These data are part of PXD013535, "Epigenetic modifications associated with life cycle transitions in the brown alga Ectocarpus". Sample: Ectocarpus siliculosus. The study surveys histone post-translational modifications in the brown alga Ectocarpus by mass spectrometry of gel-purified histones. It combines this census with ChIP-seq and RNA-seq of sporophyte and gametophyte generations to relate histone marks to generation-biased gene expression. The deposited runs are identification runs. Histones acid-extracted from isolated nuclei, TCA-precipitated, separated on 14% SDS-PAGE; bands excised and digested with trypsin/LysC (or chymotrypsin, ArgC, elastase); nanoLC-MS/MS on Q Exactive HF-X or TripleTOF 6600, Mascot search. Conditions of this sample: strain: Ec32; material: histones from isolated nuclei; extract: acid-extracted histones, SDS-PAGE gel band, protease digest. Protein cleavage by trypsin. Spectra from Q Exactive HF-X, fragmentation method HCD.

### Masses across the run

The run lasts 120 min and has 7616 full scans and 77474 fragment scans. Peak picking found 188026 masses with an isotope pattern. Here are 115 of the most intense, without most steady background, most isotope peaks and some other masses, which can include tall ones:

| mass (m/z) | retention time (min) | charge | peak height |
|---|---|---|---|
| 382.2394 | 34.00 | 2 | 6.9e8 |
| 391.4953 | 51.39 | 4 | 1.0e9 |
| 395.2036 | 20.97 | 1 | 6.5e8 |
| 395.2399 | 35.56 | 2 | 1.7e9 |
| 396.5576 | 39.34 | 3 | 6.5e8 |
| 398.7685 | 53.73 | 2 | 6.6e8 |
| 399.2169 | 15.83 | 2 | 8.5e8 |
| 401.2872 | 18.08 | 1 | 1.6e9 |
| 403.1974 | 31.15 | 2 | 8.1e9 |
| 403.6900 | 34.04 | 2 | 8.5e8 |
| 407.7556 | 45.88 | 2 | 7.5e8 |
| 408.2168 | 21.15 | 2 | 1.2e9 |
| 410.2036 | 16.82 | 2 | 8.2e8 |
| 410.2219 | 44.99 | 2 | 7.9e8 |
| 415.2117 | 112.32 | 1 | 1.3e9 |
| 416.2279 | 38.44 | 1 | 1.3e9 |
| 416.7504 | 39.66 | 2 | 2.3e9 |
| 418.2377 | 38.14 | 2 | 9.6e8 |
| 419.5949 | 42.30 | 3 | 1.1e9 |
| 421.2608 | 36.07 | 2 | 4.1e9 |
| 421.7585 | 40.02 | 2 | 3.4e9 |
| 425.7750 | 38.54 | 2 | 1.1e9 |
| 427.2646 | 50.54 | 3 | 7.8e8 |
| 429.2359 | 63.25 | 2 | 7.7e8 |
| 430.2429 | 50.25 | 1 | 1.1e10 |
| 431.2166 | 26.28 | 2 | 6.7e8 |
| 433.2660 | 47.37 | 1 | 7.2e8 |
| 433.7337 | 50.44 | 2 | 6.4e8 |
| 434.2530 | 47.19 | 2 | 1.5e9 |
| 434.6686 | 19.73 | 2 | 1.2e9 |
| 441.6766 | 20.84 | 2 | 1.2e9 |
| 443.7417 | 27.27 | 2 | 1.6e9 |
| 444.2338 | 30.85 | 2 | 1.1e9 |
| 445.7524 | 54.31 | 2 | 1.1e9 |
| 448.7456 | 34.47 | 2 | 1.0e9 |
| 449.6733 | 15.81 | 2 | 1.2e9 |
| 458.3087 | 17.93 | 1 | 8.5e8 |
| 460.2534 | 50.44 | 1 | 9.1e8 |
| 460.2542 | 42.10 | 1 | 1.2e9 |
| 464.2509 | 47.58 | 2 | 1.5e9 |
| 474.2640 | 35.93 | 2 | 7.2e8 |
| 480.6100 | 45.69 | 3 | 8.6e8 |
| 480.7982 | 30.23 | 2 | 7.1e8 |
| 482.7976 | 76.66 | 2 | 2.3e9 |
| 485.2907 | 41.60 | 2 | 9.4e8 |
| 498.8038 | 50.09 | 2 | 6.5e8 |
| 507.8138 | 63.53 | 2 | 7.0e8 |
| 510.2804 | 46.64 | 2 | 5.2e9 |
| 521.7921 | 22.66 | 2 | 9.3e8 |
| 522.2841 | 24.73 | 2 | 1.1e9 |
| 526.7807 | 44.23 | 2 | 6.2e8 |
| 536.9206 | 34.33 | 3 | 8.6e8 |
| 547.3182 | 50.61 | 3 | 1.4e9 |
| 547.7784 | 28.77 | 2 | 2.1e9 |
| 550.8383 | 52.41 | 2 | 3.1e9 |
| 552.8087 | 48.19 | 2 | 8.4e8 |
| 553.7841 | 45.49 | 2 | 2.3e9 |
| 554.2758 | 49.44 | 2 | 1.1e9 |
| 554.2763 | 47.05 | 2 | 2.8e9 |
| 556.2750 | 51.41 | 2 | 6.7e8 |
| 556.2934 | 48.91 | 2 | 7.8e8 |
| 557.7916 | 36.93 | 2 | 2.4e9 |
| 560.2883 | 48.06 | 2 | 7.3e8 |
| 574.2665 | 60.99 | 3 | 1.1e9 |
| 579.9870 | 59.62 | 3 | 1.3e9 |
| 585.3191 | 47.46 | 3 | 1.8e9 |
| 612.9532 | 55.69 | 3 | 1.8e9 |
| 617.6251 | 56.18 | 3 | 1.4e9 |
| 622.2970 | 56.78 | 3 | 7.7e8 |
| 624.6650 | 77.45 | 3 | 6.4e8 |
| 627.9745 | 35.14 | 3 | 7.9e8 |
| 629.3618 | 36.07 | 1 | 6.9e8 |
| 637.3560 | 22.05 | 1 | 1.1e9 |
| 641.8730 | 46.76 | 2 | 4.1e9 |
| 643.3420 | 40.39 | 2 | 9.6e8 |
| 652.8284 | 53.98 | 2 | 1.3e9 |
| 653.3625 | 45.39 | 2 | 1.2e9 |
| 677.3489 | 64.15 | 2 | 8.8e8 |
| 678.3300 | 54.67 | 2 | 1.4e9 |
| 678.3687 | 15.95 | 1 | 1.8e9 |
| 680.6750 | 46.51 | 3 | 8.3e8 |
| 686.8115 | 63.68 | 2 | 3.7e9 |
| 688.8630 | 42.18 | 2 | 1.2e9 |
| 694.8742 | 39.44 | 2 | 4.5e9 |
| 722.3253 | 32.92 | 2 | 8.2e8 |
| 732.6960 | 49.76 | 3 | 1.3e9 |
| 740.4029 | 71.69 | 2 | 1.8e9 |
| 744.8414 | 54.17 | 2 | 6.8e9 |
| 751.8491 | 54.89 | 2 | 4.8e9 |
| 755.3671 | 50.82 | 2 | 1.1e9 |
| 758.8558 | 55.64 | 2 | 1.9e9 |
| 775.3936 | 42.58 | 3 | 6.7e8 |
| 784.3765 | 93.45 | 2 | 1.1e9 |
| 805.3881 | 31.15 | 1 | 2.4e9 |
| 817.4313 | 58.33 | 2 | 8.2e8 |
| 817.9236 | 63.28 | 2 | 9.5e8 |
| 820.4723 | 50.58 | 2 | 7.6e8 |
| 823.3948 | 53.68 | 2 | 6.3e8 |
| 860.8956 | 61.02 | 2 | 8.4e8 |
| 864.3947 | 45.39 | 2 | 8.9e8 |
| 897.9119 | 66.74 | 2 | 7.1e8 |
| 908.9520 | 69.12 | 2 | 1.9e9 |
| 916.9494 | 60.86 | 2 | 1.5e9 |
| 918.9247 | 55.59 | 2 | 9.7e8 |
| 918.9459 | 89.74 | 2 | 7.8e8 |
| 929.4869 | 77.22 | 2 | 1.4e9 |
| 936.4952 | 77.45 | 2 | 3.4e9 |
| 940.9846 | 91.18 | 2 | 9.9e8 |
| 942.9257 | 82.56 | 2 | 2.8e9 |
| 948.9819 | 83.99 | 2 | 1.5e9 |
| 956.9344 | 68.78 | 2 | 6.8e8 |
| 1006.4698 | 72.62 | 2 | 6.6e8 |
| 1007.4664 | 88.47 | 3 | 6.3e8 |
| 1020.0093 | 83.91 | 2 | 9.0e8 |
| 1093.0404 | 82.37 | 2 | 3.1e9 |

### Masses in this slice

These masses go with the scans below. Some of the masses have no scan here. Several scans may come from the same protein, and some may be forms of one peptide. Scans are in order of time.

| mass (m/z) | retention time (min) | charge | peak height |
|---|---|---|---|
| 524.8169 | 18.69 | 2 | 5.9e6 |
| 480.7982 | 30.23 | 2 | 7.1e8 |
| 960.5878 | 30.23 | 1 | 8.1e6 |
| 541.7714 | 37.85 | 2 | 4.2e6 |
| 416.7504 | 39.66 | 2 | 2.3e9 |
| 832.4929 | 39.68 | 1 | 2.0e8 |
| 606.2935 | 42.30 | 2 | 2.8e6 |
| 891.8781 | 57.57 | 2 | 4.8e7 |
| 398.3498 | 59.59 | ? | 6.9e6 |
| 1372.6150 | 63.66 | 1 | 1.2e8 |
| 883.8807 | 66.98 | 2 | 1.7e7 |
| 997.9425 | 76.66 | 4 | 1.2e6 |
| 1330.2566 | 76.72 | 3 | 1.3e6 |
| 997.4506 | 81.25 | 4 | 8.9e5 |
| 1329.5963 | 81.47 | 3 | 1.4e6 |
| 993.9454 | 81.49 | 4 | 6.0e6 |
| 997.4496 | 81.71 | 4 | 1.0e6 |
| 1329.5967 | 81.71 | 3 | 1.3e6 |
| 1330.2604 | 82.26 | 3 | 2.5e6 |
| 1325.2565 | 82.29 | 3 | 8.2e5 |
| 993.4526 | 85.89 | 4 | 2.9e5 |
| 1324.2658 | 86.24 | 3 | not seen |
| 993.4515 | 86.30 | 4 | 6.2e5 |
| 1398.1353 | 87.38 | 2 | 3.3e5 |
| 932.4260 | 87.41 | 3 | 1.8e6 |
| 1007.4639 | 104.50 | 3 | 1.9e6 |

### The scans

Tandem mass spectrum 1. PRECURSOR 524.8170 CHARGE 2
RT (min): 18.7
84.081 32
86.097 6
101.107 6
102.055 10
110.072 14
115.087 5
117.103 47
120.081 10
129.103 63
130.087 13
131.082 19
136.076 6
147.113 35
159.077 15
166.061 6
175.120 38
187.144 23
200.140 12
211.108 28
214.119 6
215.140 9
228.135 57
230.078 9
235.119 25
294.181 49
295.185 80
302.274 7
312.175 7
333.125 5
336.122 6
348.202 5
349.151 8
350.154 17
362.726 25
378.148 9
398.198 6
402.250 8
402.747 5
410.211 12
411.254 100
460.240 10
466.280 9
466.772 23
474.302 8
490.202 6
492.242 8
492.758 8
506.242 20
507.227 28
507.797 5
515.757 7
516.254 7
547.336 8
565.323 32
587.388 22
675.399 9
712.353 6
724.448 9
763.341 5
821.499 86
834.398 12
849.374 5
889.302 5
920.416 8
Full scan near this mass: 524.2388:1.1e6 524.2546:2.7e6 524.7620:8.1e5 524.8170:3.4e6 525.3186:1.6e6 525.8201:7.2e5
Top candidate: VQPHLKAGAK, probability 99%
From: Glyceraldehyde-3-phosphate dehydrogenase (GAP, D7FSU9)
Marked peaks:
mz,ion
84.08,imm. K-NH3
86.10,imm. L/I
101.11,imm. K
110.07,imm. H
129.10,y1-H2O
130.09,y1-NH3
147.11,y1
200.14,a2
211.11,b2-NH3
228.14,b2
348.20,int PHL
362.73,y7++
411.25,y8++
466.77,y9-NH3++
474.30,y5
547.34,int PHLKA
587.39,y6
724.45,y7
821.50,y8

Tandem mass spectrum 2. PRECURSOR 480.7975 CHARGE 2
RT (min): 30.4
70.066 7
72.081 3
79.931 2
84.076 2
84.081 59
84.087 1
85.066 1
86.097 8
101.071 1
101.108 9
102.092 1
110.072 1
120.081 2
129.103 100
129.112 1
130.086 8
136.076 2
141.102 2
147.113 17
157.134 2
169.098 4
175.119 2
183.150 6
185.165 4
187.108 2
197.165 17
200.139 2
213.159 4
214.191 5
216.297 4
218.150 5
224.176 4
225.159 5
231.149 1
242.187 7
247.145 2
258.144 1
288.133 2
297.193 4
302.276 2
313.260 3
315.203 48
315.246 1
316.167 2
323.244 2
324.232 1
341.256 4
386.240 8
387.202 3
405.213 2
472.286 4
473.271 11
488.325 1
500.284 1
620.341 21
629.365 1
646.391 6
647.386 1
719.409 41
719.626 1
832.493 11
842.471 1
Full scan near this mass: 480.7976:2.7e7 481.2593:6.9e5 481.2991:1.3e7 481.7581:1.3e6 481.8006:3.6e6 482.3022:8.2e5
Top candidate: KIVFSAPAK, probability 99%
From: Glyceraldehyde-3-phosphate dehydrogenase (GAP, D7FSU9)
Marked peaks:
mz,ion
70.07,imm. P
72.08,imm. V
84.08,imm. K-NH3
86.10,imm. L/I
101.11,a1
120.08,imm. F
129.10,y1-H2O
130.09,y1-NH3
141.10,int AP-CO
147.11,y1
169.10,int AP
185.17,int IV-CO
200.14,y2-H2O
213.16,int IV
214.19,a2
218.15,y2
224.18,b2-H2O
225.16,b2-NH3
242.19,b2
247.15,int VF
297.19,y3-H2O
313.26,a3
315.20,y3
323.24,b3-H2O
324.23,b3-NH3
341.26,b3
386.24,y4
405.21,int VFSA
472.29,prec-NH3++
473.27,y5
488.33,b4
620.34,y6
629.37,b6-NH3
646.39,b6
719.41,y7
832.49,y8

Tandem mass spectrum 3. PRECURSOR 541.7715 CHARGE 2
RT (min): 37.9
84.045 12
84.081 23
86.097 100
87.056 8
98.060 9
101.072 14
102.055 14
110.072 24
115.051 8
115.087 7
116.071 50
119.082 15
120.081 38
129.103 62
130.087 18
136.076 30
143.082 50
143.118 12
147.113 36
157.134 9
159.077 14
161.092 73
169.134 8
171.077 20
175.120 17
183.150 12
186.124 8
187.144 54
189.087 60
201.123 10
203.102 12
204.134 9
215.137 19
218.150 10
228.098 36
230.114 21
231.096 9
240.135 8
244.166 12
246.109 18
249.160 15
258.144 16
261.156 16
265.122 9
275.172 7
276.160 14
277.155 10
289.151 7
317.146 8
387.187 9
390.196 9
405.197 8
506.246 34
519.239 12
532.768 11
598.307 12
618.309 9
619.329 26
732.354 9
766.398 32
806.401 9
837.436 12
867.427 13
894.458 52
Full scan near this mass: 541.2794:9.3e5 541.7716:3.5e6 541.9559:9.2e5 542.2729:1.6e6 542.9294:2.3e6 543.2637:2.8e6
Top candidate: STGAFLTEEK, probability 99%
From: Glyceraldehyde-3-phosphate dehydrogenase (GAP, D7FSU9)
Marked peaks:
mz,ion
84.05,imm. E-H2O
84.08,imm. K-NH3
86.10,imm. L/I
102.06,imm. E
120.08,imm. F
129.10,y1-H2O
130.09,y1-NH3
147.11,y1
159.08,int TG
161.09,a2
171.08,b2-H2O
187.14,int LT-CO
189.09,b2
203.10,int TE-CO
215.14,int LT
228.10,b3-H2O
230.11,int TGA
231.10,int TE
246.11,b3
258.14,y2-H2O
289.15,a4
317.15,b4
387.19,y3-H2O
405.20,y3
506.25,y4
532.77,prec-H2O++
619.33,y5
766.40,y6
837.44,y7
894.46,y8

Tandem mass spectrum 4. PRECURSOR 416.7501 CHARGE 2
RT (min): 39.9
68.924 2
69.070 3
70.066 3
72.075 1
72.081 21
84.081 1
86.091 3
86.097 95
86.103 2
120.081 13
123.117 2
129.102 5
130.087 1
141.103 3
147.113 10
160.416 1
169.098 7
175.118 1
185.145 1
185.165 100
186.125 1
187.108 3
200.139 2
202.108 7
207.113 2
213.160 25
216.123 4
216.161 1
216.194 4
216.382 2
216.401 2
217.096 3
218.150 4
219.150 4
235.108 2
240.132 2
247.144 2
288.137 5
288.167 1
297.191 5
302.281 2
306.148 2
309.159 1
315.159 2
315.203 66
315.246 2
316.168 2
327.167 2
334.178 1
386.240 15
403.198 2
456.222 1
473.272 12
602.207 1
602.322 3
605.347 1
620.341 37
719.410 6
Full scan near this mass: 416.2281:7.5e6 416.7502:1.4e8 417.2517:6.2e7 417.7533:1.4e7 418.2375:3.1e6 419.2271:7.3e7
Compared with scan 2, the neutral mass is about 128.09 Da lighter. Recurring here: that scan's y1, y2, y3, y4, y5, y6 and y7. Shifted by that mass: scan 2's b3 to 213.16 (b2 here).
Top candidate: IVFSAPAK, probability 99%
From: Glyceraldehyde-3-phosphate dehydrogenase (GAP, D7FSU9)
Marked peaks:
mz,ion
70.07,imm. P
72.08,imm. V
84.08,imm. K-NH3
86.10,imm. L/I
120.08,imm. F
129.10,y1-H2O
130.09,y1-NH3
141.10,int AP-CO
147.11,y1
169.10,int AP
185.17,a2
200.14,y2-H2O
207.11,int FS-CO
213.16,b2
217.10,int FS-H2O
218.15,y2
219.15,int VF-CO
235.11,int FS
240.13,int APA
247.14,int VF
297.19,y3-H2O
315.20,y3
316.17,int VFS-H2O
327.17,int SAPA
334.18,int VFS
386.24,y4
403.20,int FSAP
473.27,y5
620.34,y6
719.41,y7

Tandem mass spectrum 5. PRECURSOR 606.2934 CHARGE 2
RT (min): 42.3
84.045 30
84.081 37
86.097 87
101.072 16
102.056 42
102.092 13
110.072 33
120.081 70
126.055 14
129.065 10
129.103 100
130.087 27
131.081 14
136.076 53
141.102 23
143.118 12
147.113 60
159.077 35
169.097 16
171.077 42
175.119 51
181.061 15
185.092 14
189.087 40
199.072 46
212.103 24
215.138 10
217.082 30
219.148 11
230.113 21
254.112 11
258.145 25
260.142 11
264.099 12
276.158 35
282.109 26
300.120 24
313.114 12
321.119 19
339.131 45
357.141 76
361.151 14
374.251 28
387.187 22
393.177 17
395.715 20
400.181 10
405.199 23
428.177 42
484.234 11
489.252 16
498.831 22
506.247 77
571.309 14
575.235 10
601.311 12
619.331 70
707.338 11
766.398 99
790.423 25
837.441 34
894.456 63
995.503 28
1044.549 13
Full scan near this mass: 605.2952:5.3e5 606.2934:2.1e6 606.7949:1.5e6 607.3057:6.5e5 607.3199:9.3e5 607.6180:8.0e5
Relative to scan 3, this peptide measures about 129.04 Da heavier. Recurring here: scan 3's y1, y3, y4, y5, y6, y7 and y8.
Top candidate: ESTGAFLTEEK, probability 99%
From: Glyceraldehyde-3-phosphate dehydrogenase (GAP, D7FSU9)
Marked peaks:
mz,ion
84.05,imm. E-H2O
84.08,imm. K-NH3
86.10,imm. L/I
101.07,int GA-CO
102.06,a1
120.08,imm. F
129.07,int GA
129.10,y1-H2O
130.09,y1-NH3
131.08,int TG-CO
147.11,y1
159.08,int TG
189.09,a2
199.07,b2-H2O
212.10,int TGA-H2O
215.14,int LT
217.08,b2
230.11,int TGA
258.15,y2-H2O
276.16,y2
300.12,b3-H2O
357.14,b4-H2O
387.19,y3-H2O
405.20,y3
428.18,b5-H2O
489.25,y9-H2O++
506.25,y4
619.33,y5
766.40,y6
837.44,y7
894.46,y8
995.50,y9

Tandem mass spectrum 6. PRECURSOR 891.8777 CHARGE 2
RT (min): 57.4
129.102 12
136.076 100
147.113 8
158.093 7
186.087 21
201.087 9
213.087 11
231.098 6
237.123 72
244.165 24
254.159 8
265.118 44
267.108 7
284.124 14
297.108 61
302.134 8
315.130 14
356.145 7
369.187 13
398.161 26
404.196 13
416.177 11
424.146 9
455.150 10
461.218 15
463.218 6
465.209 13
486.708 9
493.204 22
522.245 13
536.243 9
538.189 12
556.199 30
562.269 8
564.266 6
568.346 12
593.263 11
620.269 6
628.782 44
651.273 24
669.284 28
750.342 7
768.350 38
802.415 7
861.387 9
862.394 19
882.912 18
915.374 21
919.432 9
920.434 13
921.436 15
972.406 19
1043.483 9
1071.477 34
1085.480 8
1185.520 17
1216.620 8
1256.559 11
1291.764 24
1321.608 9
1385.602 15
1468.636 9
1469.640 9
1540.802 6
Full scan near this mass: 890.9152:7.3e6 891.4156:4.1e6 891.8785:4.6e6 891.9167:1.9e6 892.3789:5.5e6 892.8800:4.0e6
Top candidate: DDSHTIVM[+15.9949]GVNAETYD, probability 99%
From: Glyceraldehyde-3-phosphate dehydrogenase (GAP, D7FSU9)
Marked peaks:
mz,ion
136.08,imm. Y
158.09,int NA-CO
186.09,int NA
201.09,int AE
213.09,int ET-H2O
231.10,int ET
237.12,int TY-CO
265.12,int TY
284.12,int AET-H2O
297.11,y2
302.13,int AET
315.13,int NAE
416.18,int NAET
455.15,b4
486.71,b9++
536.24,b10++
538.19,b5-H2O
556.20,b5
593.26,b11++
620.27,b12-NH3++
628.78,b12++
651.27,b6-H2O
669.28,b6
750.34,b7-H2O
768.35,b7
972.41,b9
1043.48,a10
1071.48,b10
1185.52,b11
1256.56,b12
1321.61,b13-CH4SO
1385.60,b13
1468.64,b14-H2O
1469.64,b14-H2O M+1

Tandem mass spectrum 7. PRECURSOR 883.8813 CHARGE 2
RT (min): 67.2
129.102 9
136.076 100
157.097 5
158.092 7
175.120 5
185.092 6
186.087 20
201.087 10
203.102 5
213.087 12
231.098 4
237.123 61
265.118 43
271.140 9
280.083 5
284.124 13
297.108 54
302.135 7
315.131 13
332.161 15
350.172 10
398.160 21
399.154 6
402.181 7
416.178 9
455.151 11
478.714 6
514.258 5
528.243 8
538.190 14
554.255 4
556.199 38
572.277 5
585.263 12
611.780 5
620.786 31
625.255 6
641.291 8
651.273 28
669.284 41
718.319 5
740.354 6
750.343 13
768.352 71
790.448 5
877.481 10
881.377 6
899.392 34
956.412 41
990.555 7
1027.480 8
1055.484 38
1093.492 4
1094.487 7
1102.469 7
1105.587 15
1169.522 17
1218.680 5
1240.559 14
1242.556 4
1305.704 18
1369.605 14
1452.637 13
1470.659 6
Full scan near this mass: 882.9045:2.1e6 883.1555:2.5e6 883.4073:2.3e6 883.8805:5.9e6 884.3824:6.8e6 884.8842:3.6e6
Against scan 6, this peptide measures about 15.99 Da lighter. Recurring here: that scan's b4, b5, b6, b7 and y2. Moved by the same mass, divided by the ion's charge: scan 6's b9 to 956.41, b9++ to 478.71, b10 to 1055.48, b10++ to 528.24, b11 to 1169.52.
Top candidate: DDSHTIVMGVNAETYD, probability 99%
From: Glyceraldehyde-3-phosphate dehydrogenase (GAP, D7FSU9)
Marked peaks:
mz,ion
129.10,int GV-CO
136.08,imm. Y
157.10,int GV
158.09,int NA-CO
186.09,int NA
201.09,int AE
203.10,int ET-CO
213.09,int ET-H2O
231.10,int ET
237.12,int TY-CO
265.12,int TY
271.14,int GVN
284.12,int AET-H2O
297.11,y2
302.14,int AET
315.13,int NAE
398.16,y3
402.18,int MGVN
416.18,int NAET
455.15,b4
478.71,b9++
528.24,b10++
538.19,b5-H2O
556.20,b5
585.26,b11++
611.78,b12-H2O++
620.79,b12++
641.29,a6
651.27,b6-H2O
669.28,b6
740.35,a7
750.34,b7-H2O
768.35,b7
881.38,b8-H2O
899.39,b8
956.41,b9
1027.48,a10
1055.48,b10
1169.52,b11
1240.56,b12
1369.61,b13
1452.64,b14-H2O
1470.66,b14

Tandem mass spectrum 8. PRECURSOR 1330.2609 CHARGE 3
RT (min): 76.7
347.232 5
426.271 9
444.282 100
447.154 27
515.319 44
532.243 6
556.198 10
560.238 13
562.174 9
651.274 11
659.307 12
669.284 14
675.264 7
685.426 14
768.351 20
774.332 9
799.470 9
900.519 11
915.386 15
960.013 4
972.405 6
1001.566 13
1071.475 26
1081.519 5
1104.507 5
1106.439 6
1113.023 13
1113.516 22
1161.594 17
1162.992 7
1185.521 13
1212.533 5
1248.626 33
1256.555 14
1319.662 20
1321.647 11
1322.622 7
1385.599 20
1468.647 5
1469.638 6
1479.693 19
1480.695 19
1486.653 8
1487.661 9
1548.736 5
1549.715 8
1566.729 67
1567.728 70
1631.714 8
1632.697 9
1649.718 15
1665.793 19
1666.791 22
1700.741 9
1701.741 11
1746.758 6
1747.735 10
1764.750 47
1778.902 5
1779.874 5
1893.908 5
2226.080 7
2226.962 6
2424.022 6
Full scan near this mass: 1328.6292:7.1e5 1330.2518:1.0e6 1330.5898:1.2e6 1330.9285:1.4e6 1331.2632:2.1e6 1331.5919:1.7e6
Relative to scan 6, this peptide measures about 2206.02 Da heavier. Recurring here: that scan's b5, b6, b7, b9, b10, b11, b12 and b13.
Top candidate: DDSHTIVM[+15.9949]GVNAETYDPSM[+15.9949]DLVSC[+57.0215]ASC[+57.0215]TTNGLAPTVK, probability 99%
From: Glyceraldehyde-3-phosphate dehydrogenase (GAP, D7FSU9)
Marked peaks:
mz,ion
347.23,y3
426.27,y4-H2O
444.28,y4
447.15,int DPSM[+15.9949]
515.32,y5
556.20,b5
560.24,int PSM[+15.9949]DL
651.27,b6-H2O
659.31,int PSM[+15.9949]DLV
669.28,b6
685.43,y7
768.35,b7
799.47,y8
900.52,y9
915.39,b8
972.41,b9
1001.57,y10
1071.48,b10
1104.51,y21-NH3++
1113.02,y21++
1113.52,y21++ M+1
1161.59,y11
1185.52,b11
1248.63,y12
1256.56,b12
1319.66,y13
1385.60,b13
1468.65,b14-H2O
1469.64,b14-NH3
1479.69,y14
1480.70,y14 M+1
1486.65,b14
1487.66,b14 M+1
1548.74,y15-H2O
1549.72,y15-NH3
1566.73,y15
1567.73,y15 M+1
1631.71,b15-H2O
1632.70,b15-NH3
1649.72,b15
1665.79,y16
1666.79,y16 M+1
1700.74,b16-CH4SO
1701.74,b16-CH4SO M+1
1747.74,b16-NH3
1764.75,b16
1778.90,y17
1893.91,y18

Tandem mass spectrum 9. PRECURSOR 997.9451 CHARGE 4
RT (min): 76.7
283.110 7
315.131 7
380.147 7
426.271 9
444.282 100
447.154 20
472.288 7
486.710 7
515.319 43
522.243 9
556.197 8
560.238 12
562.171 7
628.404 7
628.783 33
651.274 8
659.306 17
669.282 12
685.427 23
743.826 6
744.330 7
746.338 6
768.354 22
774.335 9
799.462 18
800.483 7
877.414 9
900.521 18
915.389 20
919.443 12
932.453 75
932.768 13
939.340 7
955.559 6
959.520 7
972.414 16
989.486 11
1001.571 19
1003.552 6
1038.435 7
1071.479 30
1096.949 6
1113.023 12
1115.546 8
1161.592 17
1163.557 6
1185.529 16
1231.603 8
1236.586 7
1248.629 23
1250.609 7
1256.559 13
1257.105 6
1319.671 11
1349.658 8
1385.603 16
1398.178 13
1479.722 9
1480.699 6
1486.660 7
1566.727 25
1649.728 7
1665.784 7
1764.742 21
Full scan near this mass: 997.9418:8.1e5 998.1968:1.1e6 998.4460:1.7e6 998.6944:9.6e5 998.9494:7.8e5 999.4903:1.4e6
The same neutral mass as scan 8, in a different charge state and at about the same time. Recurring here: scan 8's y10, y11, y12, y13, y14, y15, y16 and y21++.
Top candidate: DDSHTIVM[+15.9949]GVNAETYDPSM[+15.9949]DLVSC[+57.0215]ASC[+57.0215]TTNGLAPTVK, probability 99%
From: Glyceraldehyde-3-phosphate dehydrogenase (GAP, D7FSU9)
Marked peaks:
mz,ion
315.13,int NAE
380.15,int TYD
426.27,y4-H2O
444.28,y4
447.15,int DPSM[+15.9949]
486.71,b9++
515.32,y5
556.20,b5
560.24,int PSM[+15.9949]DL
628.40,y6
628.78,b12++
651.27,b6-H2O
659.31,int PSM[+15.9949]DLV
669.28,b6
685.43,y7
743.83,b14++
744.33,b14++ M+1
768.35,b7
799.46,y8
900.52,y9
915.39,b8
972.41,b9
1001.57,y10
1071.48,b10
1096.95,b20-H2O++
1113.02,y21++
1161.59,y11
1185.53,b11
1231.60,y12-NH3
1248.63,y12
1256.56,b12
1319.67,y13
1385.60,b13
1479.72,y14
1486.66,b14
1566.73,y15
1649.73,b15
1665.78,y16
1764.74,b16

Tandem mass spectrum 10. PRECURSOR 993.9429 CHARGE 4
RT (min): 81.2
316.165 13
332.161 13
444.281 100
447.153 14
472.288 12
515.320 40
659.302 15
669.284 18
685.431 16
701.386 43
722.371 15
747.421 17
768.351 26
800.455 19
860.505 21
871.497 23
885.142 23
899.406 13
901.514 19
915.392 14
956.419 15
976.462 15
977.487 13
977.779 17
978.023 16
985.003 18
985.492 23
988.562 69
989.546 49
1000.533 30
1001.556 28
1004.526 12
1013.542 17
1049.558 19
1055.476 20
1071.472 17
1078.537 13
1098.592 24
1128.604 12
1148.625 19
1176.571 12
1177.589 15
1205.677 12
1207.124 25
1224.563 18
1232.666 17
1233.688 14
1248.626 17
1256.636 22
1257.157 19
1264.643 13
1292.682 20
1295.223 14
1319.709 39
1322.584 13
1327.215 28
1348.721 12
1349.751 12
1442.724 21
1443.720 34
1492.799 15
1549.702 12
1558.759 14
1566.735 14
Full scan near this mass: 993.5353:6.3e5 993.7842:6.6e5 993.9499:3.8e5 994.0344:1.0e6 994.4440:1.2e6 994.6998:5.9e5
Against scan 9, this peptide measures about 16.01 Da lighter. Recurring here: that scan's b6, b7, y4, y5, y7, y10, y12 and y15. Shifted by that mass: that scan's b9 to 956.42, b10 to 1055.48.
Top candidate: DDSHTIVMGVNAETYDPSM[+15.9949]DLVSC[+57.0215]ASC[+57.0215]TTNGLAPTVK, probability 60%; or DDSHTIVM[+15.9949]GVNAETYDPSMDLVSC[+57.0215]ASC[+57.0215]TTNGLAPTVK, probability 30%
The peaks do not settle the modification site.
From: Glyceraldehyde-3-phosphate dehydrogenase (GAP, D7FSU9)
Marked peaks for the first candidate:
mz,ion
444.28,y4
447.15,int DPSM[+15.9949]
515.32,y5
659.30,int PSM[+15.9949]DLV
669.28,b6
685.43,y7
768.35,b7
899.41,b8
956.42,b9
1001.56,y10
1055.48,b10
1248.63,y12
1549.70,y15-NH3
1566.74,y15
Likely interfering peptide: VRNLTYLQPFSPM[+15.9949]LVVAHTNDVALFKEGLPASDAIK [z=4] - y7 701.39, b7 860.51, b8 988.56, y10 1000.53, b11 1319.71

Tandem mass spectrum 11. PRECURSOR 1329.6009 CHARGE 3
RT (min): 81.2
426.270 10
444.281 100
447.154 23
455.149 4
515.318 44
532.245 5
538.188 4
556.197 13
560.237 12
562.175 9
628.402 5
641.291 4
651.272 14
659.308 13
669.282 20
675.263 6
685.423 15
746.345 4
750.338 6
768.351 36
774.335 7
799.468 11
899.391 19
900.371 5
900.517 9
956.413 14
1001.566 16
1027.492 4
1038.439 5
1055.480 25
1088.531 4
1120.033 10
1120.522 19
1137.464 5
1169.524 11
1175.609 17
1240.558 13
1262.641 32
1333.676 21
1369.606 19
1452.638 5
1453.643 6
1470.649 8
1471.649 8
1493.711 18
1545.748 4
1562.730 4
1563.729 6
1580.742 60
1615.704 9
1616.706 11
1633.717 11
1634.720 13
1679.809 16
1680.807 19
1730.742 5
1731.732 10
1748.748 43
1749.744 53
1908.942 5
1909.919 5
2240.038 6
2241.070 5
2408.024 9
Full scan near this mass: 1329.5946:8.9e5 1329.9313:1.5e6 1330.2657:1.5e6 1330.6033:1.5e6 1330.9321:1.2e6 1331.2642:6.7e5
Against scan 9, the neutral mass is about 1.97 Da lighter. Recurring here: scan 9's b7, y4, y5, y6, y7, y8, y9 and y10.
Top candidate: DDSHTIVMGVNAETYDPSM[+15.9949]DLVSC[+57.0215]ASC[+71.0371]TTNGLAPTVK, probability 85%; or DDSHTIVMGVNAETYDP[+15.9949]SMDLVSC[+57.0215]ASC[+71.0371]TTNGLAPTVK, probability 5%
The peaks do not settle the modification site.
From: Glyceraldehyde-3-phosphate dehydrogenase (GAP, D7FSU9)
Marked peaks for the first candidate:
mz,ion
426.27,y4-H2O
444.28,y4
447.15,int DPSM[+15.9949]
455.15,b4
515.32,y5
538.19,b5-H2O
556.20,b5
560.24,int PSM[+15.9949]DL
628.40,y6
641.29,a6
651.27,b6-H2O
659.31,int PSM[+15.9949]DLV
669.28,b6
685.42,y7
750.34,b7-H2O
768.35,b7
799.47,y8
899.39,b8
900.52,y9
956.41,b9
1001.57,y10
1027.49,a10
1055.48,b10
1120.03,y21++
1169.52,b11
1175.61,y11
1240.56,b12
1262.64,y12
1333.68,y13
1369.61,b13
1452.64,b14-H2O
1453.64,b14-H2O M+1
1470.65,b14
1471.65,b14 M+1
1493.71,y14
1562.73,y15-H2O
1563.73,y15-H2O M+1
1580.74,y15
1615.70,b15-H2O
1616.71,b15-H2O M+1
1633.72,b15
1634.72,b15 M+1
1679.81,y16
1680.81,y16 M+1
1730.74,b16-H2O
1731.73,b16-NH3
1748.75,b16
1749.74,b16 M+1

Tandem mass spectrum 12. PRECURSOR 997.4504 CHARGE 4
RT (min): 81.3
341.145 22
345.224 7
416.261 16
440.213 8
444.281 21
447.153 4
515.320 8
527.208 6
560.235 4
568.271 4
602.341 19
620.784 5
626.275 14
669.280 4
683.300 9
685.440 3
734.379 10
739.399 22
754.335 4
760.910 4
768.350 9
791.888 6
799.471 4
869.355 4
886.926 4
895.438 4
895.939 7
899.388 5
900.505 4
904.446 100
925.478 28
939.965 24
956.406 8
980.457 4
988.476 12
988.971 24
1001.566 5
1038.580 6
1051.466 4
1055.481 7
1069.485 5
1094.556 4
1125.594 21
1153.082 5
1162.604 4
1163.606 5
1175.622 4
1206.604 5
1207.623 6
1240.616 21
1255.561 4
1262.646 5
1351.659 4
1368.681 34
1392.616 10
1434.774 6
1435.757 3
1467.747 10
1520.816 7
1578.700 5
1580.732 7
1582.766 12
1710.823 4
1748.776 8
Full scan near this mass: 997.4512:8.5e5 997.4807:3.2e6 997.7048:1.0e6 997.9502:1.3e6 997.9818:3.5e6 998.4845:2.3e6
Top candidate: DDSHTIVMGVNAETYDPSM[+15.9949]DLVSC[+57.0215]ASC[+71.0371]TTNGLAPTVK, probability 35%
From: Glyceraldehyde-3-phosphate dehydrogenase (GAP, D7FSU9), if the peptide is right
Marked peaks:
mz,ion
444.28,y4
515.32,y5
620.78,b12++
669.28,b6
768.35,b7
799.47,y8
899.39,b8
900.51,y9
956.41,b9
1001.57,y10
1055.48,b10
1175.62,y11
1262.65,y12
1580.73,y15
1748.78,b16

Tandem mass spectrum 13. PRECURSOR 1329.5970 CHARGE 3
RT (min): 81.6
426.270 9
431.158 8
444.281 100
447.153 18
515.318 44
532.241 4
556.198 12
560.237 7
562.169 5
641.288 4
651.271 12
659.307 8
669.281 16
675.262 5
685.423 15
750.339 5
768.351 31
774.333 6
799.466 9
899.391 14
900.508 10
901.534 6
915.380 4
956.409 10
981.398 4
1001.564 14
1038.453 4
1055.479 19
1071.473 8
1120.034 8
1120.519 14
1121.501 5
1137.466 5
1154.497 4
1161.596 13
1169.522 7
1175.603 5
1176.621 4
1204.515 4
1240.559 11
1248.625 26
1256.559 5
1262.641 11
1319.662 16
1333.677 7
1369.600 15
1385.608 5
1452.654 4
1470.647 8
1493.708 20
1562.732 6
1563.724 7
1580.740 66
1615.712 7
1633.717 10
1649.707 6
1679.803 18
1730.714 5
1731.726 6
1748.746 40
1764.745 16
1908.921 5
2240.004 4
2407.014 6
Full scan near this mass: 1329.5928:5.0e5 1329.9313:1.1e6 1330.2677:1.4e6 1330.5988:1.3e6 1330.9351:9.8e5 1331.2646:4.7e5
The same precursor as scan 11 and at about the same time. A modification may sit on another residue here, which would move the fragments between the two sites. Recurring here: that scan's y5, y7, y8, y9, y10, y14, y15 and y16.
Top candidate: DDSHTIVMGVNAETYDPSM[+15.9949]DLVSC[+71.0371]ASC[+57.0215]TTNGLAPTVK, probability 85%; or DDSHTIVMGVNAETYDP[+15.9949]SMDLVSC[+71.0371]ASC[+57.0215]TTNGLAPTVK, probability 5%
The peaks do not settle the modification site.
From: Glyceraldehyde-3-phosphate dehydrogenase (GAP, D7FSU9)
Marked peaks for the first candidate:
mz,ion
426.27,y4-H2O
444.28,y4
447.15,int DPSM[+15.9949]
515.32,y5
556.20,b5
560.24,int PSM[+15.9949]DL
641.29,a6
651.27,b6-H2O
659.31,int PSM[+15.9949]DLV
669.28,b6
685.42,y7
750.34,b7-H2O
768.35,b7
799.47,y8
899.39,b8
900.51,y9
956.41,b9
1001.56,y10
1055.48,b10
1154.50,b21++
1161.60,y11
1169.52,b11
1240.56,b12
1248.63,y12
1319.66,y13
1369.60,b13
1452.65,b14-H2O
1470.65,b14
1493.71,y14
1562.73,y15-H2O
1563.72,y15-NH3
1580.74,y15
1615.71,b15-H2O
1633.72,b15
1679.80,y16
1730.71,b16-H2O
1731.73,b16-NH3
1748.75,b16

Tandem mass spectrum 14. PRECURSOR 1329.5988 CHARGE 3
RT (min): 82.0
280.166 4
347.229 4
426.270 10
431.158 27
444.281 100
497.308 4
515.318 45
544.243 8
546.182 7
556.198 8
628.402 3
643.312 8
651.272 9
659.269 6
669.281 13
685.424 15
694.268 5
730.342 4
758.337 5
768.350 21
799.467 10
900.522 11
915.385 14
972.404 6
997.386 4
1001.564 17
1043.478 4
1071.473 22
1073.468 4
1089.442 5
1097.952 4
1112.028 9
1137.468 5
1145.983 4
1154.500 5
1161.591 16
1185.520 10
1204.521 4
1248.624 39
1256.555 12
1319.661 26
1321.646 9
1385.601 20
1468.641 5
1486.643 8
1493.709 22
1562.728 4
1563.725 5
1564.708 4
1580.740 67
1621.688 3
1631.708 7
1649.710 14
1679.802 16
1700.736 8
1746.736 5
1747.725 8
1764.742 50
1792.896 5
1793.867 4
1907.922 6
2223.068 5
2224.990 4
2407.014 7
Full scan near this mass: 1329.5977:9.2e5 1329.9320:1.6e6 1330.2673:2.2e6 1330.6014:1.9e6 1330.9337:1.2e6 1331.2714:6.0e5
The same precursor as scan 13 and at about the same time. A modification may sit on another residue here, which would move the fragments between the two sites. The peaks in common include that scan's y9, y10, y11, y12, y13, y14, y15 and y16.
Top candidate: DDSHTIVM[+15.9949]GVNAETYDPSMDLVSC[+71.0371]ASC[+57.0215]TTNGLAPTVK, probability 90%
From: Glyceraldehyde-3-phosphate dehydrogenase (GAP, D7FSU9)
Marked peaks:
mz,ion
347.23,y3
426.27,y4-H2O
431.16,int DPSM
444.28,y4
497.31,y5-H2O
515.32,y5
544.24,int PSMDL
556.20,b5
628.40,y6
643.31,int PSMDLV
651.27,b6-H2O
669.28,b6
685.42,y7
768.35,b7
799.47,y8
900.52,y9
915.39,b8
972.40,b9
1001.56,y10
1043.48,a10
1071.47,b10
1089.44,b20-NH3++
1097.95,b20++
1112.03,y21++
1145.98,b21-NH3++
1154.50,b21++
1161.59,y11
1185.52,b11
1248.62,y12
1256.56,b12
1319.66,y13
1385.60,b13
1468.64,b14-H2O
1486.64,b14
1493.71,y14
1562.73,y15-H2O
1563.73,y15-NH3
1580.74,y15
1631.71,b15-H2O
1649.71,b15
1679.80,y16
1700.74,b16-CH4SO
1746.74,b16-H2O
1747.73,b16-NH3
1764.74,b16
1792.90,y17
1907.92,y18
2223.07,y21

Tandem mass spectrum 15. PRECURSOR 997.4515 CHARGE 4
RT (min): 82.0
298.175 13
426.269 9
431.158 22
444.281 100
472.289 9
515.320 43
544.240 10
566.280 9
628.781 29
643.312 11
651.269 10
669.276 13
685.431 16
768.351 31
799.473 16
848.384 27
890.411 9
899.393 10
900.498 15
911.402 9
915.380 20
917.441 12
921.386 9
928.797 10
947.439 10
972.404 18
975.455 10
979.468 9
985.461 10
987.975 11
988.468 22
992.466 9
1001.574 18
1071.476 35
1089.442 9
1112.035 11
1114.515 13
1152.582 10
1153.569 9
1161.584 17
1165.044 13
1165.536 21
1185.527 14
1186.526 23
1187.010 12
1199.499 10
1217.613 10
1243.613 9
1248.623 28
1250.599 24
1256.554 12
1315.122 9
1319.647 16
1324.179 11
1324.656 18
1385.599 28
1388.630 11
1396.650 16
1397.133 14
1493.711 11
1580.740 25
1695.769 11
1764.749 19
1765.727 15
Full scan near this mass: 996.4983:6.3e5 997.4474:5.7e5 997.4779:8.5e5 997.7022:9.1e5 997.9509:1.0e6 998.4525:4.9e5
The same neutral mass as scan 14, at another charge and at about the same time. Recurring here: scan 14's y8, y10, y11, y12, y13, y14, y15 and y21++.
Top candidate: DDSHTIVM[+15.9949]GVNAETYDPSMDLVSC[+71.0371]ASC[+57.0215]TTNGLAPTVK, probability 90%
From: Glyceraldehyde-3-phosphate dehydrogenase (GAP, D7FSU9)
Marked peaks:
mz,ion
298.18,int PTV
426.27,y4-H2O
431.16,int DPSM
444.28,y4
515.32,y5
544.24,int PSMDL
628.78,b12++
643.31,int PSMDLV
651.27,b6-H2O
669.28,b6
685.43,y7
768.35,b7
799.47,y8
900.50,y9
915.38,b8
972.40,b9
1001.57,y10
1071.48,b10
1089.44,b20-NH3++
1112.04,y21++
1161.58,y11
1185.53,b11
1248.62,y12
1256.55,b12
1319.65,y13
1385.60,b13
1493.71,y14
1580.74,y15
1764.75,b16

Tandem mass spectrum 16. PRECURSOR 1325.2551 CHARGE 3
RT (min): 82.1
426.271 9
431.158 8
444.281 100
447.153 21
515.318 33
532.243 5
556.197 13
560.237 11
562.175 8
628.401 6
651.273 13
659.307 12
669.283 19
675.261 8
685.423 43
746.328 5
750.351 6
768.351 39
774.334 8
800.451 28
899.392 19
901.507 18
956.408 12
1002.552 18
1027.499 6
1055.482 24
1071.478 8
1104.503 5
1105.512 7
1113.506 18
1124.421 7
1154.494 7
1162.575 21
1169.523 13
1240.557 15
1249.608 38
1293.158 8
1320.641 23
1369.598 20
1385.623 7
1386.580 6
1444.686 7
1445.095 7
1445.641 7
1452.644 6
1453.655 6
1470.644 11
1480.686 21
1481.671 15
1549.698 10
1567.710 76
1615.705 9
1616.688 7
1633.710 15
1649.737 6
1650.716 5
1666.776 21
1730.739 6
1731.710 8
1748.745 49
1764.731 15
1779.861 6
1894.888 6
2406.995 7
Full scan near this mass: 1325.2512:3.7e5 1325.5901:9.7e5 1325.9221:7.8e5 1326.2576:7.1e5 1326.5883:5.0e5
Against scan 9, this peptide measures about 15.01 Da lighter. The peaks in common include scan 9's b5, b6, b7, y4, y5, y6 and y7.
Top candidate: DDSHTIVMGVNAETYDPSM[+15.9949]DLVSC[+57.0215]ASC[+57.0215]TTN[+0.9840]GLAPTVK, probability 90%; or DDSHTIVMGVNAETYDP[+15.9949]SMDLVSC[+57.0215]ASC[+57.0215]TTN[+0.9840]GLAPTVK, probability 5%
The peaks do not settle the modification site.
From: Glyceraldehyde-3-phosphate dehydrogenase (GAP, D7FSU9)
Marked peaks for the first candidate:
mz,ion
426.27,y4-H2O
444.28,y4
447.15,int DPSM[+15.9949]
515.32,y5
556.20,b5
560.24,int PSM[+15.9949]DL
628.40,y6
651.27,b6-H2O
659.31,int PSM[+15.9949]DLV
669.28,b6
685.42,y7
768.35,b7
800.45,y8
899.39,b8
956.41,b9
1002.55,y10
1055.48,b10
1104.50,y21-H2O++
1113.51,y21++
1154.49,b21++
1162.58,y11
1169.52,b11
1240.56,b12
1249.61,y12
1320.64,y13
1369.60,b13
1452.64,b14-H2O
1453.66,b14-H2O M+1
1470.64,b14
1480.69,y14
1549.70,y15-H2O
1567.71,y15
1615.71,b15-H2O
1616.69,b15-NH3
1633.71,b15
1649.74,y16-NH3
1666.78,y16
1730.74,b16-H2O
1731.71,b16-NH3
1748.75,b16
1779.86,y17
1894.89,y18

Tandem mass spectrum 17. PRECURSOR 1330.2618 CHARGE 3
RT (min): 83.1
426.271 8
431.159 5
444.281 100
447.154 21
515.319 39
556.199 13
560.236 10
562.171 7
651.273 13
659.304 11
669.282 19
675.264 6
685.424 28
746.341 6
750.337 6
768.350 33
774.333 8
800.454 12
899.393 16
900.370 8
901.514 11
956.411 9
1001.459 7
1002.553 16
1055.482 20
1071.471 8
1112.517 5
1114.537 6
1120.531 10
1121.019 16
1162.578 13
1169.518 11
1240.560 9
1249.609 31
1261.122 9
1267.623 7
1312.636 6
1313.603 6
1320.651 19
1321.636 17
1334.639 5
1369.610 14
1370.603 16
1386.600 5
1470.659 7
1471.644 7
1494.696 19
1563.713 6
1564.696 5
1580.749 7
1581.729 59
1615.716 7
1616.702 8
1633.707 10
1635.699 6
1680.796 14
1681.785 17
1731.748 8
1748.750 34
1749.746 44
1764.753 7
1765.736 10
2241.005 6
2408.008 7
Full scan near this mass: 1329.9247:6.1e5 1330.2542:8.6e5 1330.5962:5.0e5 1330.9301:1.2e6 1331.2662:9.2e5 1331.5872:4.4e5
Same precursor as scan 8, but 6 min later. A modification may sit on another residue here, which would move the fragments between the two sites. Shared peaks include scan 8's b5, b6, b7, y4, y5 and y7.
Top candidate: DDSHTIVMGVNAETYDP[+15.9949]SM[+15.9949]DLVSC[+57.0215]ASC[+57.0215]TTNGLAPTVK, probability 90%
From: Glyceraldehyde-3-phosphate dehydrogenase (GAP, D7FSU9)
Marked peaks:
mz,ion
426.27,y4-H2O
444.28,y4
515.32,y5
556.20,b5
651.27,b6-H2O
669.28,b6
685.42,y7
750.34,b7-H2O
768.35,b7
899.39,b8
956.41,b9
1055.48,b10
1121.02,y21++
1169.52,b11
1240.56,b12
1369.61,b13
1370.60,b13 M+1
1470.66,b14
1615.72,b15-H2O
1616.70,b15-NH3
1633.71,b15
1748.75,b16
1749.75,b16 M+1
1764.75,b33-NH3++
2241.01,y21

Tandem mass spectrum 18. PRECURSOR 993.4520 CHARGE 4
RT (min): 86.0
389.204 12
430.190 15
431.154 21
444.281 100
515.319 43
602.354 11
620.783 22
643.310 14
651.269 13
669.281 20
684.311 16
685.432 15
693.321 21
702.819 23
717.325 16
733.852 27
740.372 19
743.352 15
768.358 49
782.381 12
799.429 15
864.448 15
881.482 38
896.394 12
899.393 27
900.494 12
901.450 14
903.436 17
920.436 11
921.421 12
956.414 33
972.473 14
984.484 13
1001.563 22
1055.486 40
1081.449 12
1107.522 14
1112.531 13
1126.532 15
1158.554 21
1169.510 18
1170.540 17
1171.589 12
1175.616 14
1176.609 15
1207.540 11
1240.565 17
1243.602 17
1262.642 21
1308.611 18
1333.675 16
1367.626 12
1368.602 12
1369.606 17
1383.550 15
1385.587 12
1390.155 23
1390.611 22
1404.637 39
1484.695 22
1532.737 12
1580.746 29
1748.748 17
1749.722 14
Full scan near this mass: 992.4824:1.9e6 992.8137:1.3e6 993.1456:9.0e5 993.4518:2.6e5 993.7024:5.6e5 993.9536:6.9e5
Top candidate: DDSHTIVMGVNAETYDPSMDLVSC[+57.0215]ASC[+71.0371]TTNGLAPTVK, probability 40%
From: Glyceraldehyde-3-phosphate dehydrogenase (GAP, D7FSU9), if the peptide is right
Marked peaks:
mz,ion
444.28,y4
515.32,y5
620.78,b12++
643.31,int PSMDLV
651.27,b6-H2O
669.28,b6
685.43,y7
768.36,b7
899.39,b8
956.41,b9
1001.56,y10
1055.49,b10
1081.45,b20-NH3++
1169.51,b11
1175.62,y11
1240.57,b12
1262.64,y12
1333.68,y13
1369.61,b13
1580.75,y15
1748.75,b16

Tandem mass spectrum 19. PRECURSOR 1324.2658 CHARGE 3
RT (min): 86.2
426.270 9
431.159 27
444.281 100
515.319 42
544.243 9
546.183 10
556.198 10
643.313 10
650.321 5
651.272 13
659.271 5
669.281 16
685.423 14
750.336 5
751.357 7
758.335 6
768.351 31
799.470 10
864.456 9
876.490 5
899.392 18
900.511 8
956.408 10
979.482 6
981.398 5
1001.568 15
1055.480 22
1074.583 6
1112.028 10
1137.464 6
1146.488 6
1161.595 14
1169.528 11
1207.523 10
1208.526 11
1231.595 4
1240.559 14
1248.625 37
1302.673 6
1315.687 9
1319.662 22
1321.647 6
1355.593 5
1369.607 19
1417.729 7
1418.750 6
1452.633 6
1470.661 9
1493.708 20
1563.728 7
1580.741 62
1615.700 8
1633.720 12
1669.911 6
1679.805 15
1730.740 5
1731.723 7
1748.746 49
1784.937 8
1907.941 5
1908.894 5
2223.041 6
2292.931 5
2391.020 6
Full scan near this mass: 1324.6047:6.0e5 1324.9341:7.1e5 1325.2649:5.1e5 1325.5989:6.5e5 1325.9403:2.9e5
Compared with scan 13, the neutral mass is about 15.99 Da lighter. The peaks in common include that scan's y9, y10, y11, y12, y13, y14, y15 and y16. Moved by the same mass, divided by the ion's charge: that scan's b21++ to 1146.49.
Top candidate: DDSHTIVMGVNAETYDPSMDLVSC[+71.0371]ASC[+57.0215]TTNGLAPTVK, probability 90%
From: Glyceraldehyde-3-phosphate dehydrogenase (GAP, D7FSU9)
Marked peaks:
mz,ion
426.27,y4-H2O
431.16,int DPSM
444.28,y4
515.32,y5
544.24,int PSMDL
556.20,b5
643.31,int PSMDLV
651.27,b6-H2O
669.28,b6
685.42,y7
750.34,b7-H2O
768.35,b7
799.47,y8
899.39,b8
900.51,y9
956.41,b9
1001.57,y10
1055.48,b10
1112.03,y21++
1146.49,b21++
1161.60,y11
1169.53,b11
1231.60,y12-NH3
1240.56,b12
1248.63,y12
1319.66,y13
1369.61,b13
1452.63,b14-H2O
1470.66,b14
1493.71,y14
1563.73,y15-NH3
1580.74,y15
1615.70,b15-H2O
1633.72,b15
1679.81,y16
1730.74,b16-H2O
1731.72,b16-NH3
1748.75,b16
1907.94,y18
2223.04,y21
2391.02,b22

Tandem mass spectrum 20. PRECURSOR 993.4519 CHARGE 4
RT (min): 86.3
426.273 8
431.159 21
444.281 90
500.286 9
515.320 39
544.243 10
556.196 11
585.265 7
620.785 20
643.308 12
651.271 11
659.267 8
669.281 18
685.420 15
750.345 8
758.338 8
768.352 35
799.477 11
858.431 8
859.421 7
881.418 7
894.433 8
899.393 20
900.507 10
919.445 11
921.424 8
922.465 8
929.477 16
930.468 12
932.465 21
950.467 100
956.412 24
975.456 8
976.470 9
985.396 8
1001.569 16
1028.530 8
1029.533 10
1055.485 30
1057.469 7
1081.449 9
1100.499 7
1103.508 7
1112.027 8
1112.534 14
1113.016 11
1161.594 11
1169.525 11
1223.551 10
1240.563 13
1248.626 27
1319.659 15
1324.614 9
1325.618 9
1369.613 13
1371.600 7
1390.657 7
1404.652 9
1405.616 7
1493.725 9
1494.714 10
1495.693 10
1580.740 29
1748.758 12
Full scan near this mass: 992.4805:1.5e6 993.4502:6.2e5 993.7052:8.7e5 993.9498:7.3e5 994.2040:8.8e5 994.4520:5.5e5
Same neutral mass as scan 19, in a different charge state and at about the same time. The peaks in common include that scan's y9, y10, y11, y12, y13, y14, y15 and y21++.
Top candidate: DDSHTIVMGVNAETYDPSMDLVSC[+71.0371]ASC[+57.0215]TTNGLAPTVK, probability 90%
From: Glyceraldehyde-3-phosphate dehydrogenase (GAP, D7FSU9)
Marked peaks:
mz,ion
426.27,y4-H2O
431.16,int DPSM
444.28,y4
515.32,y5
544.24,int PSMDL
556.20,b5
585.27,b11++
620.79,b12++
643.31,int PSMDLV
651.27,b6-H2O
669.28,b6
685.42,y7
750.35,b7-H2O
768.35,b7
799.48,y8
899.39,b8
900.51,y9
956.41,b9
1001.57,y10
1055.49,b10
1081.45,b20-NH3++
1103.51,y21-NH3++
1112.03,y21++
1112.53,y21++ M+1
1161.59,y11
1169.53,b11
1223.55,b12-NH3
1240.56,b12
1248.63,y12
1319.66,y13
1369.61,b13
1405.62,b26++
1493.73,y14
1580.74,y15
1748.76,b16

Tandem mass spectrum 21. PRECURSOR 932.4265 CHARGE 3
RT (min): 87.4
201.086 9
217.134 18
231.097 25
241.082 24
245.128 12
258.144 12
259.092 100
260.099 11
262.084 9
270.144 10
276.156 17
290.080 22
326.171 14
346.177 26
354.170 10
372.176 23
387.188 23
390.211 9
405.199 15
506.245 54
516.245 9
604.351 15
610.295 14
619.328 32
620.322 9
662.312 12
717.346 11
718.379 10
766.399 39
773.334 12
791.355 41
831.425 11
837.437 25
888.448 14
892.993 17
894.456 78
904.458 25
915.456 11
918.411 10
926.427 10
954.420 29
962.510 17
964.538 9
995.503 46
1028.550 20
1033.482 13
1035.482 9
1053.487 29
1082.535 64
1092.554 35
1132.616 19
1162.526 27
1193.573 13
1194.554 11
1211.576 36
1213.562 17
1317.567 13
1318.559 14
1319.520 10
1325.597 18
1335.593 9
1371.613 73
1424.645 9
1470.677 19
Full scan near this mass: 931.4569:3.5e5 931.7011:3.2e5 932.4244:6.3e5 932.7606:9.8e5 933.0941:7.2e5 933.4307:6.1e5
Against scan 5, the neutral mass is about 1583.69 Da heavier. Recurring here: that scan's y2, y3, y4, y5, y6, y7, y8 and y9.
Top candidate: EEIPFTSTGAEYVC[+57.0215]ESTGAFLTEEK, probability 99%
From: Glyceraldehyde-3-phosphate dehydrogenase (GAP, D7FSU9)
Marked peaks:
mz,ion
201.09,int AE
217.13,int PF-CO
231.10,a2
241.08,b2-H2O
245.13,int PF
258.14,y2-H2O
259.09,b2
262.08,int C[+57.0215]E-CO
276.16,y2
290.08,int C[+57.0215]E
346.18,int PFT
354.17,b3-H2O
372.18,b3
387.19,y3-H2O
405.20,y3
506.25,y4
619.33,y5
717.35,b6
766.40,y6
837.44,y7
894.46,y8
926.43,prec-H2O+++
995.50,y9
1033.48,b10
1082.54,y10
1162.53,b11
1193.57,y11-H2O
1194.55,y11-NH3
1211.58,y11
1325.60,b12
1371.61,y12
1424.65,b13
1470.68,y13

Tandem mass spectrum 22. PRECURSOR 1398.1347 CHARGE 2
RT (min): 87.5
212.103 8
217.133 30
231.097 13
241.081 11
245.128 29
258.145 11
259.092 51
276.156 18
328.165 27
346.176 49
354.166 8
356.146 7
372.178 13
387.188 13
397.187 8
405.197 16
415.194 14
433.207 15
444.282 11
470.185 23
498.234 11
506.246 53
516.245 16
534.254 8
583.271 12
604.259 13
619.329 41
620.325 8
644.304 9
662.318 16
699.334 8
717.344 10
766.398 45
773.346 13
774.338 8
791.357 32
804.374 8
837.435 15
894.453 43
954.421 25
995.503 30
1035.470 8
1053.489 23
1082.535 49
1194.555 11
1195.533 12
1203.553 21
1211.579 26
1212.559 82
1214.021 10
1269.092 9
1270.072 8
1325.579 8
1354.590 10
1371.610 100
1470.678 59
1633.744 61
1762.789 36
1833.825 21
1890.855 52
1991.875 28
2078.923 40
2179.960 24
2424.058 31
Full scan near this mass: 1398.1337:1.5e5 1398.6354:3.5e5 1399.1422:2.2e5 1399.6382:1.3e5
The same neutral mass as scan 21, in a different charge state and at about the same time. The peaks in common include scan 21's y6, y7, y8, y9, y10, y11, y12 and y13.
Top candidate: EEIPFTSTGAEYVC[+57.0215]ESTGAFLTEEK, probability 99%
From: Glyceraldehyde-3-phosphate dehydrogenase (GAP, D7FSU9)
Marked peaks:
mz,ion
217.13,int PF-CO
231.10,a2
241.08,b2-H2O
245.13,int PF
258.15,y2-H2O
259.09,b2
276.16,y2
328.17,int PFT-H2O
346.18,int PFT
354.17,b3-H2O
372.18,b3
387.19,y3-H2O
405.20,y3
433.21,int PFTS
506.25,y4
534.25,int PFTST
619.33,y5
699.33,b6-H2O
717.34,b6
766.40,y6
804.37,b7
837.44,y7
894.45,y8
995.50,y9
1082.54,y10
1194.56,y11-NH3
1203.55,y22-H2O++
1211.58,y11
1212.56,y22++
1269.09,y23++
1325.58,b12
1354.59,y12-NH3
1371.61,y12
1470.68,y13
1633.74,y14
1762.79,y15
1833.83,y16
1890.86,y17
1991.88,y18
2078.92,y19
2179.96,y20

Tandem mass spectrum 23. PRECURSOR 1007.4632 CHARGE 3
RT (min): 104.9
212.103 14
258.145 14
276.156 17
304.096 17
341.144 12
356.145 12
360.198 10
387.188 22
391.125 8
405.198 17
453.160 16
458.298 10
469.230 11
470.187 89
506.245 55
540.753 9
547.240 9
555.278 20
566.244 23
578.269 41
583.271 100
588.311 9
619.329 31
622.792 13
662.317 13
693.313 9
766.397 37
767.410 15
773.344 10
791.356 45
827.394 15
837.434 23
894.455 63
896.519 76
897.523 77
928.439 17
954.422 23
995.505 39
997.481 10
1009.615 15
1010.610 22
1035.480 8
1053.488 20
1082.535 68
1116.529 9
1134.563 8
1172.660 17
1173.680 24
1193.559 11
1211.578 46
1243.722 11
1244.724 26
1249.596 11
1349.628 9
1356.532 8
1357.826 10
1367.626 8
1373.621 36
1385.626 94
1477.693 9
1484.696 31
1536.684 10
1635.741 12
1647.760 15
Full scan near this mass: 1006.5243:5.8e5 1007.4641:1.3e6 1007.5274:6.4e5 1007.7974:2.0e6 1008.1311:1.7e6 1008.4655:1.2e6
Against scan 21, this peptide measures about 225.11 Da heavier. Shared peaks include that scan's y4, y5, y6, y7, y8, y9, y10 and y11.
Top candidate: NPEEIPFTSTGAEYVC[+71.0371]ESTGAFLTEEK, probability 90%
From: Glyceraldehyde-3-phosphate dehydrogenase (GAP, D7FSU9)
Marked peaks:
mz,ion
212.10,b2
258.15,y2-H2O
276.16,y2
304.10,int C[+71.0371]E
341.14,b3
356.15,int PEE
387.19,y3-H2O
391.13,int C[+71.0371]ES
405.20,y3
453.16,b4-NH3
469.23,int PEEI
470.19,b4
506.25,y4
555.28,a5
566.24,b5-NH3
583.27,b5
619.33,y5
662.32,b6-H2O
693.31,y12++
766.40,y6
827.39,b7
837.43,y7
894.46,y8
928.44,b8
995.51,y9
1082.54,y10
1116.53,b10
1193.56,y11-H2O
1211.58,y11
1373.62,b13
1385.63,y12
1484.70,y13
1536.68,b14
1635.74,b15
1647.76,y14

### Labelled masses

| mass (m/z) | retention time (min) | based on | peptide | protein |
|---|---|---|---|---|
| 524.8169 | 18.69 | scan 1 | VQPHLKAGAK | GAP |
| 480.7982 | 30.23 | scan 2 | KIVFSAPAK | GAP |
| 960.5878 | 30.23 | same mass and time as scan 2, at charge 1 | KIVFSAPAK | GAP |
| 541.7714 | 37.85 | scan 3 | STGAFLTEEK | GAP |
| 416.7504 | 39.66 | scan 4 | IVFSAPAK | GAP |
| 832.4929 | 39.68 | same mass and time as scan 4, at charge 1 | IVFSAPAK | GAP |
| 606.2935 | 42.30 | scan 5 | ESTGAFLTEEK | GAP |
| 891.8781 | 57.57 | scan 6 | DDSHTIVM[+15.9949]GVNAETYD | GAP |
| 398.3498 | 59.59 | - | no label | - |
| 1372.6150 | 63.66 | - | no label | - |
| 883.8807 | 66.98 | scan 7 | DDSHTIVMGVNAETYD | GAP |
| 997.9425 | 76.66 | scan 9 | DDSHTIVM[+15.9949]GVNAETYDPSM[+15.9949]DLVSC[+57.0215]ASC[+57.0215]TTNGLAPTVK | GAP |
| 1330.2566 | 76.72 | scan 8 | DDSHTIVM[+15.9949]GVNAETYDPSM[+15.9949]DLVSC[+57.0215]ASC[+57.0215]TTNGLAPTVK | GAP |
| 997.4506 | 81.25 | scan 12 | DDSHTIVMGVNAETYDPSM[+15.9949]DLVSC[+57.0215]ASC[+71.0371]TTNGLAPTVK (only a guess) | GAP, if the peptide is right |
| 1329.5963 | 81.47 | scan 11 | DDSHTIVMGVNAETYDPSM[+15.9949]DLVSC[+57.0215]ASC[+71.0371]TTNGLAPTVK (site uncertain) | GAP |
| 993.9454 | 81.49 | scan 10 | DDSHTIVMGVNAETYDPSM[+15.9949]DLVSC[+57.0215]ASC[+57.0215]TTNGLAPTVK (site uncertain) | GAP |
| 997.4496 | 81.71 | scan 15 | DDSHTIVM[+15.9949]GVNAETYDPSMDLVSC[+71.0371]ASC[+57.0215]TTNGLAPTVK | GAP |
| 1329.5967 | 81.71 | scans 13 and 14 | DDSHTIVM[+15.9949]GVNAETYDPSMDLVSC[+71.0371]ASC[+57.0215]TTNGLAPTVK | GAP |
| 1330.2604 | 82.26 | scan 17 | DDSHTIVMGVNAETYDP[+15.9949]SM[+15.9949]DLVSC[+57.0215]ASC[+57.0215]TTNGLAPTVK | GAP |
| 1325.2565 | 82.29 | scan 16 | DDSHTIVMGVNAETYDPSM[+15.9949]DLVSC[+57.0215]ASC[+57.0215]TTN[+0.9840]GLAPTVK (site uncertain) | GAP |
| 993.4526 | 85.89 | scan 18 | DDSHTIVMGVNAETYDPSMDLVSC[+57.0215]ASC[+71.0371]TTNGLAPTVK (only a guess) | GAP, if the peptide is right |
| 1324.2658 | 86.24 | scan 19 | DDSHTIVMGVNAETYDPSMDLVSC[+71.0371]ASC[+57.0215]TTNGLAPTVK | GAP |
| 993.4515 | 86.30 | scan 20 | DDSHTIVMGVNAETYDPSMDLVSC[+71.0371]ASC[+57.0215]TTNGLAPTVK | GAP |
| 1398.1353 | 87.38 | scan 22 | EEIPFTSTGAEYVC[+57.0215]ESTGAFLTEEK | GAP |
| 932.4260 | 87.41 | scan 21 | EEIPFTSTGAEYVC[+57.0215]ESTGAFLTEEK | GAP |
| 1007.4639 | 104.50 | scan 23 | NPEEIPFTSTGAEYVC[+71.0371]ESTGAFLTEEK | GAP |

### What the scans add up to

- Scans 1, 2, 3, 4, 5, 6, 7, 8, 9, 10, 11, 13, 14, 15, 16, 17, 19, 20, 21, 22 and 23: 9 peptides of Glyceraldehyde-3-phosphate dehydrogenase (GAP, D7FSU9). These scans cover residues 122-204 of its 385 residues. Scans 12 and 18 may belong here too.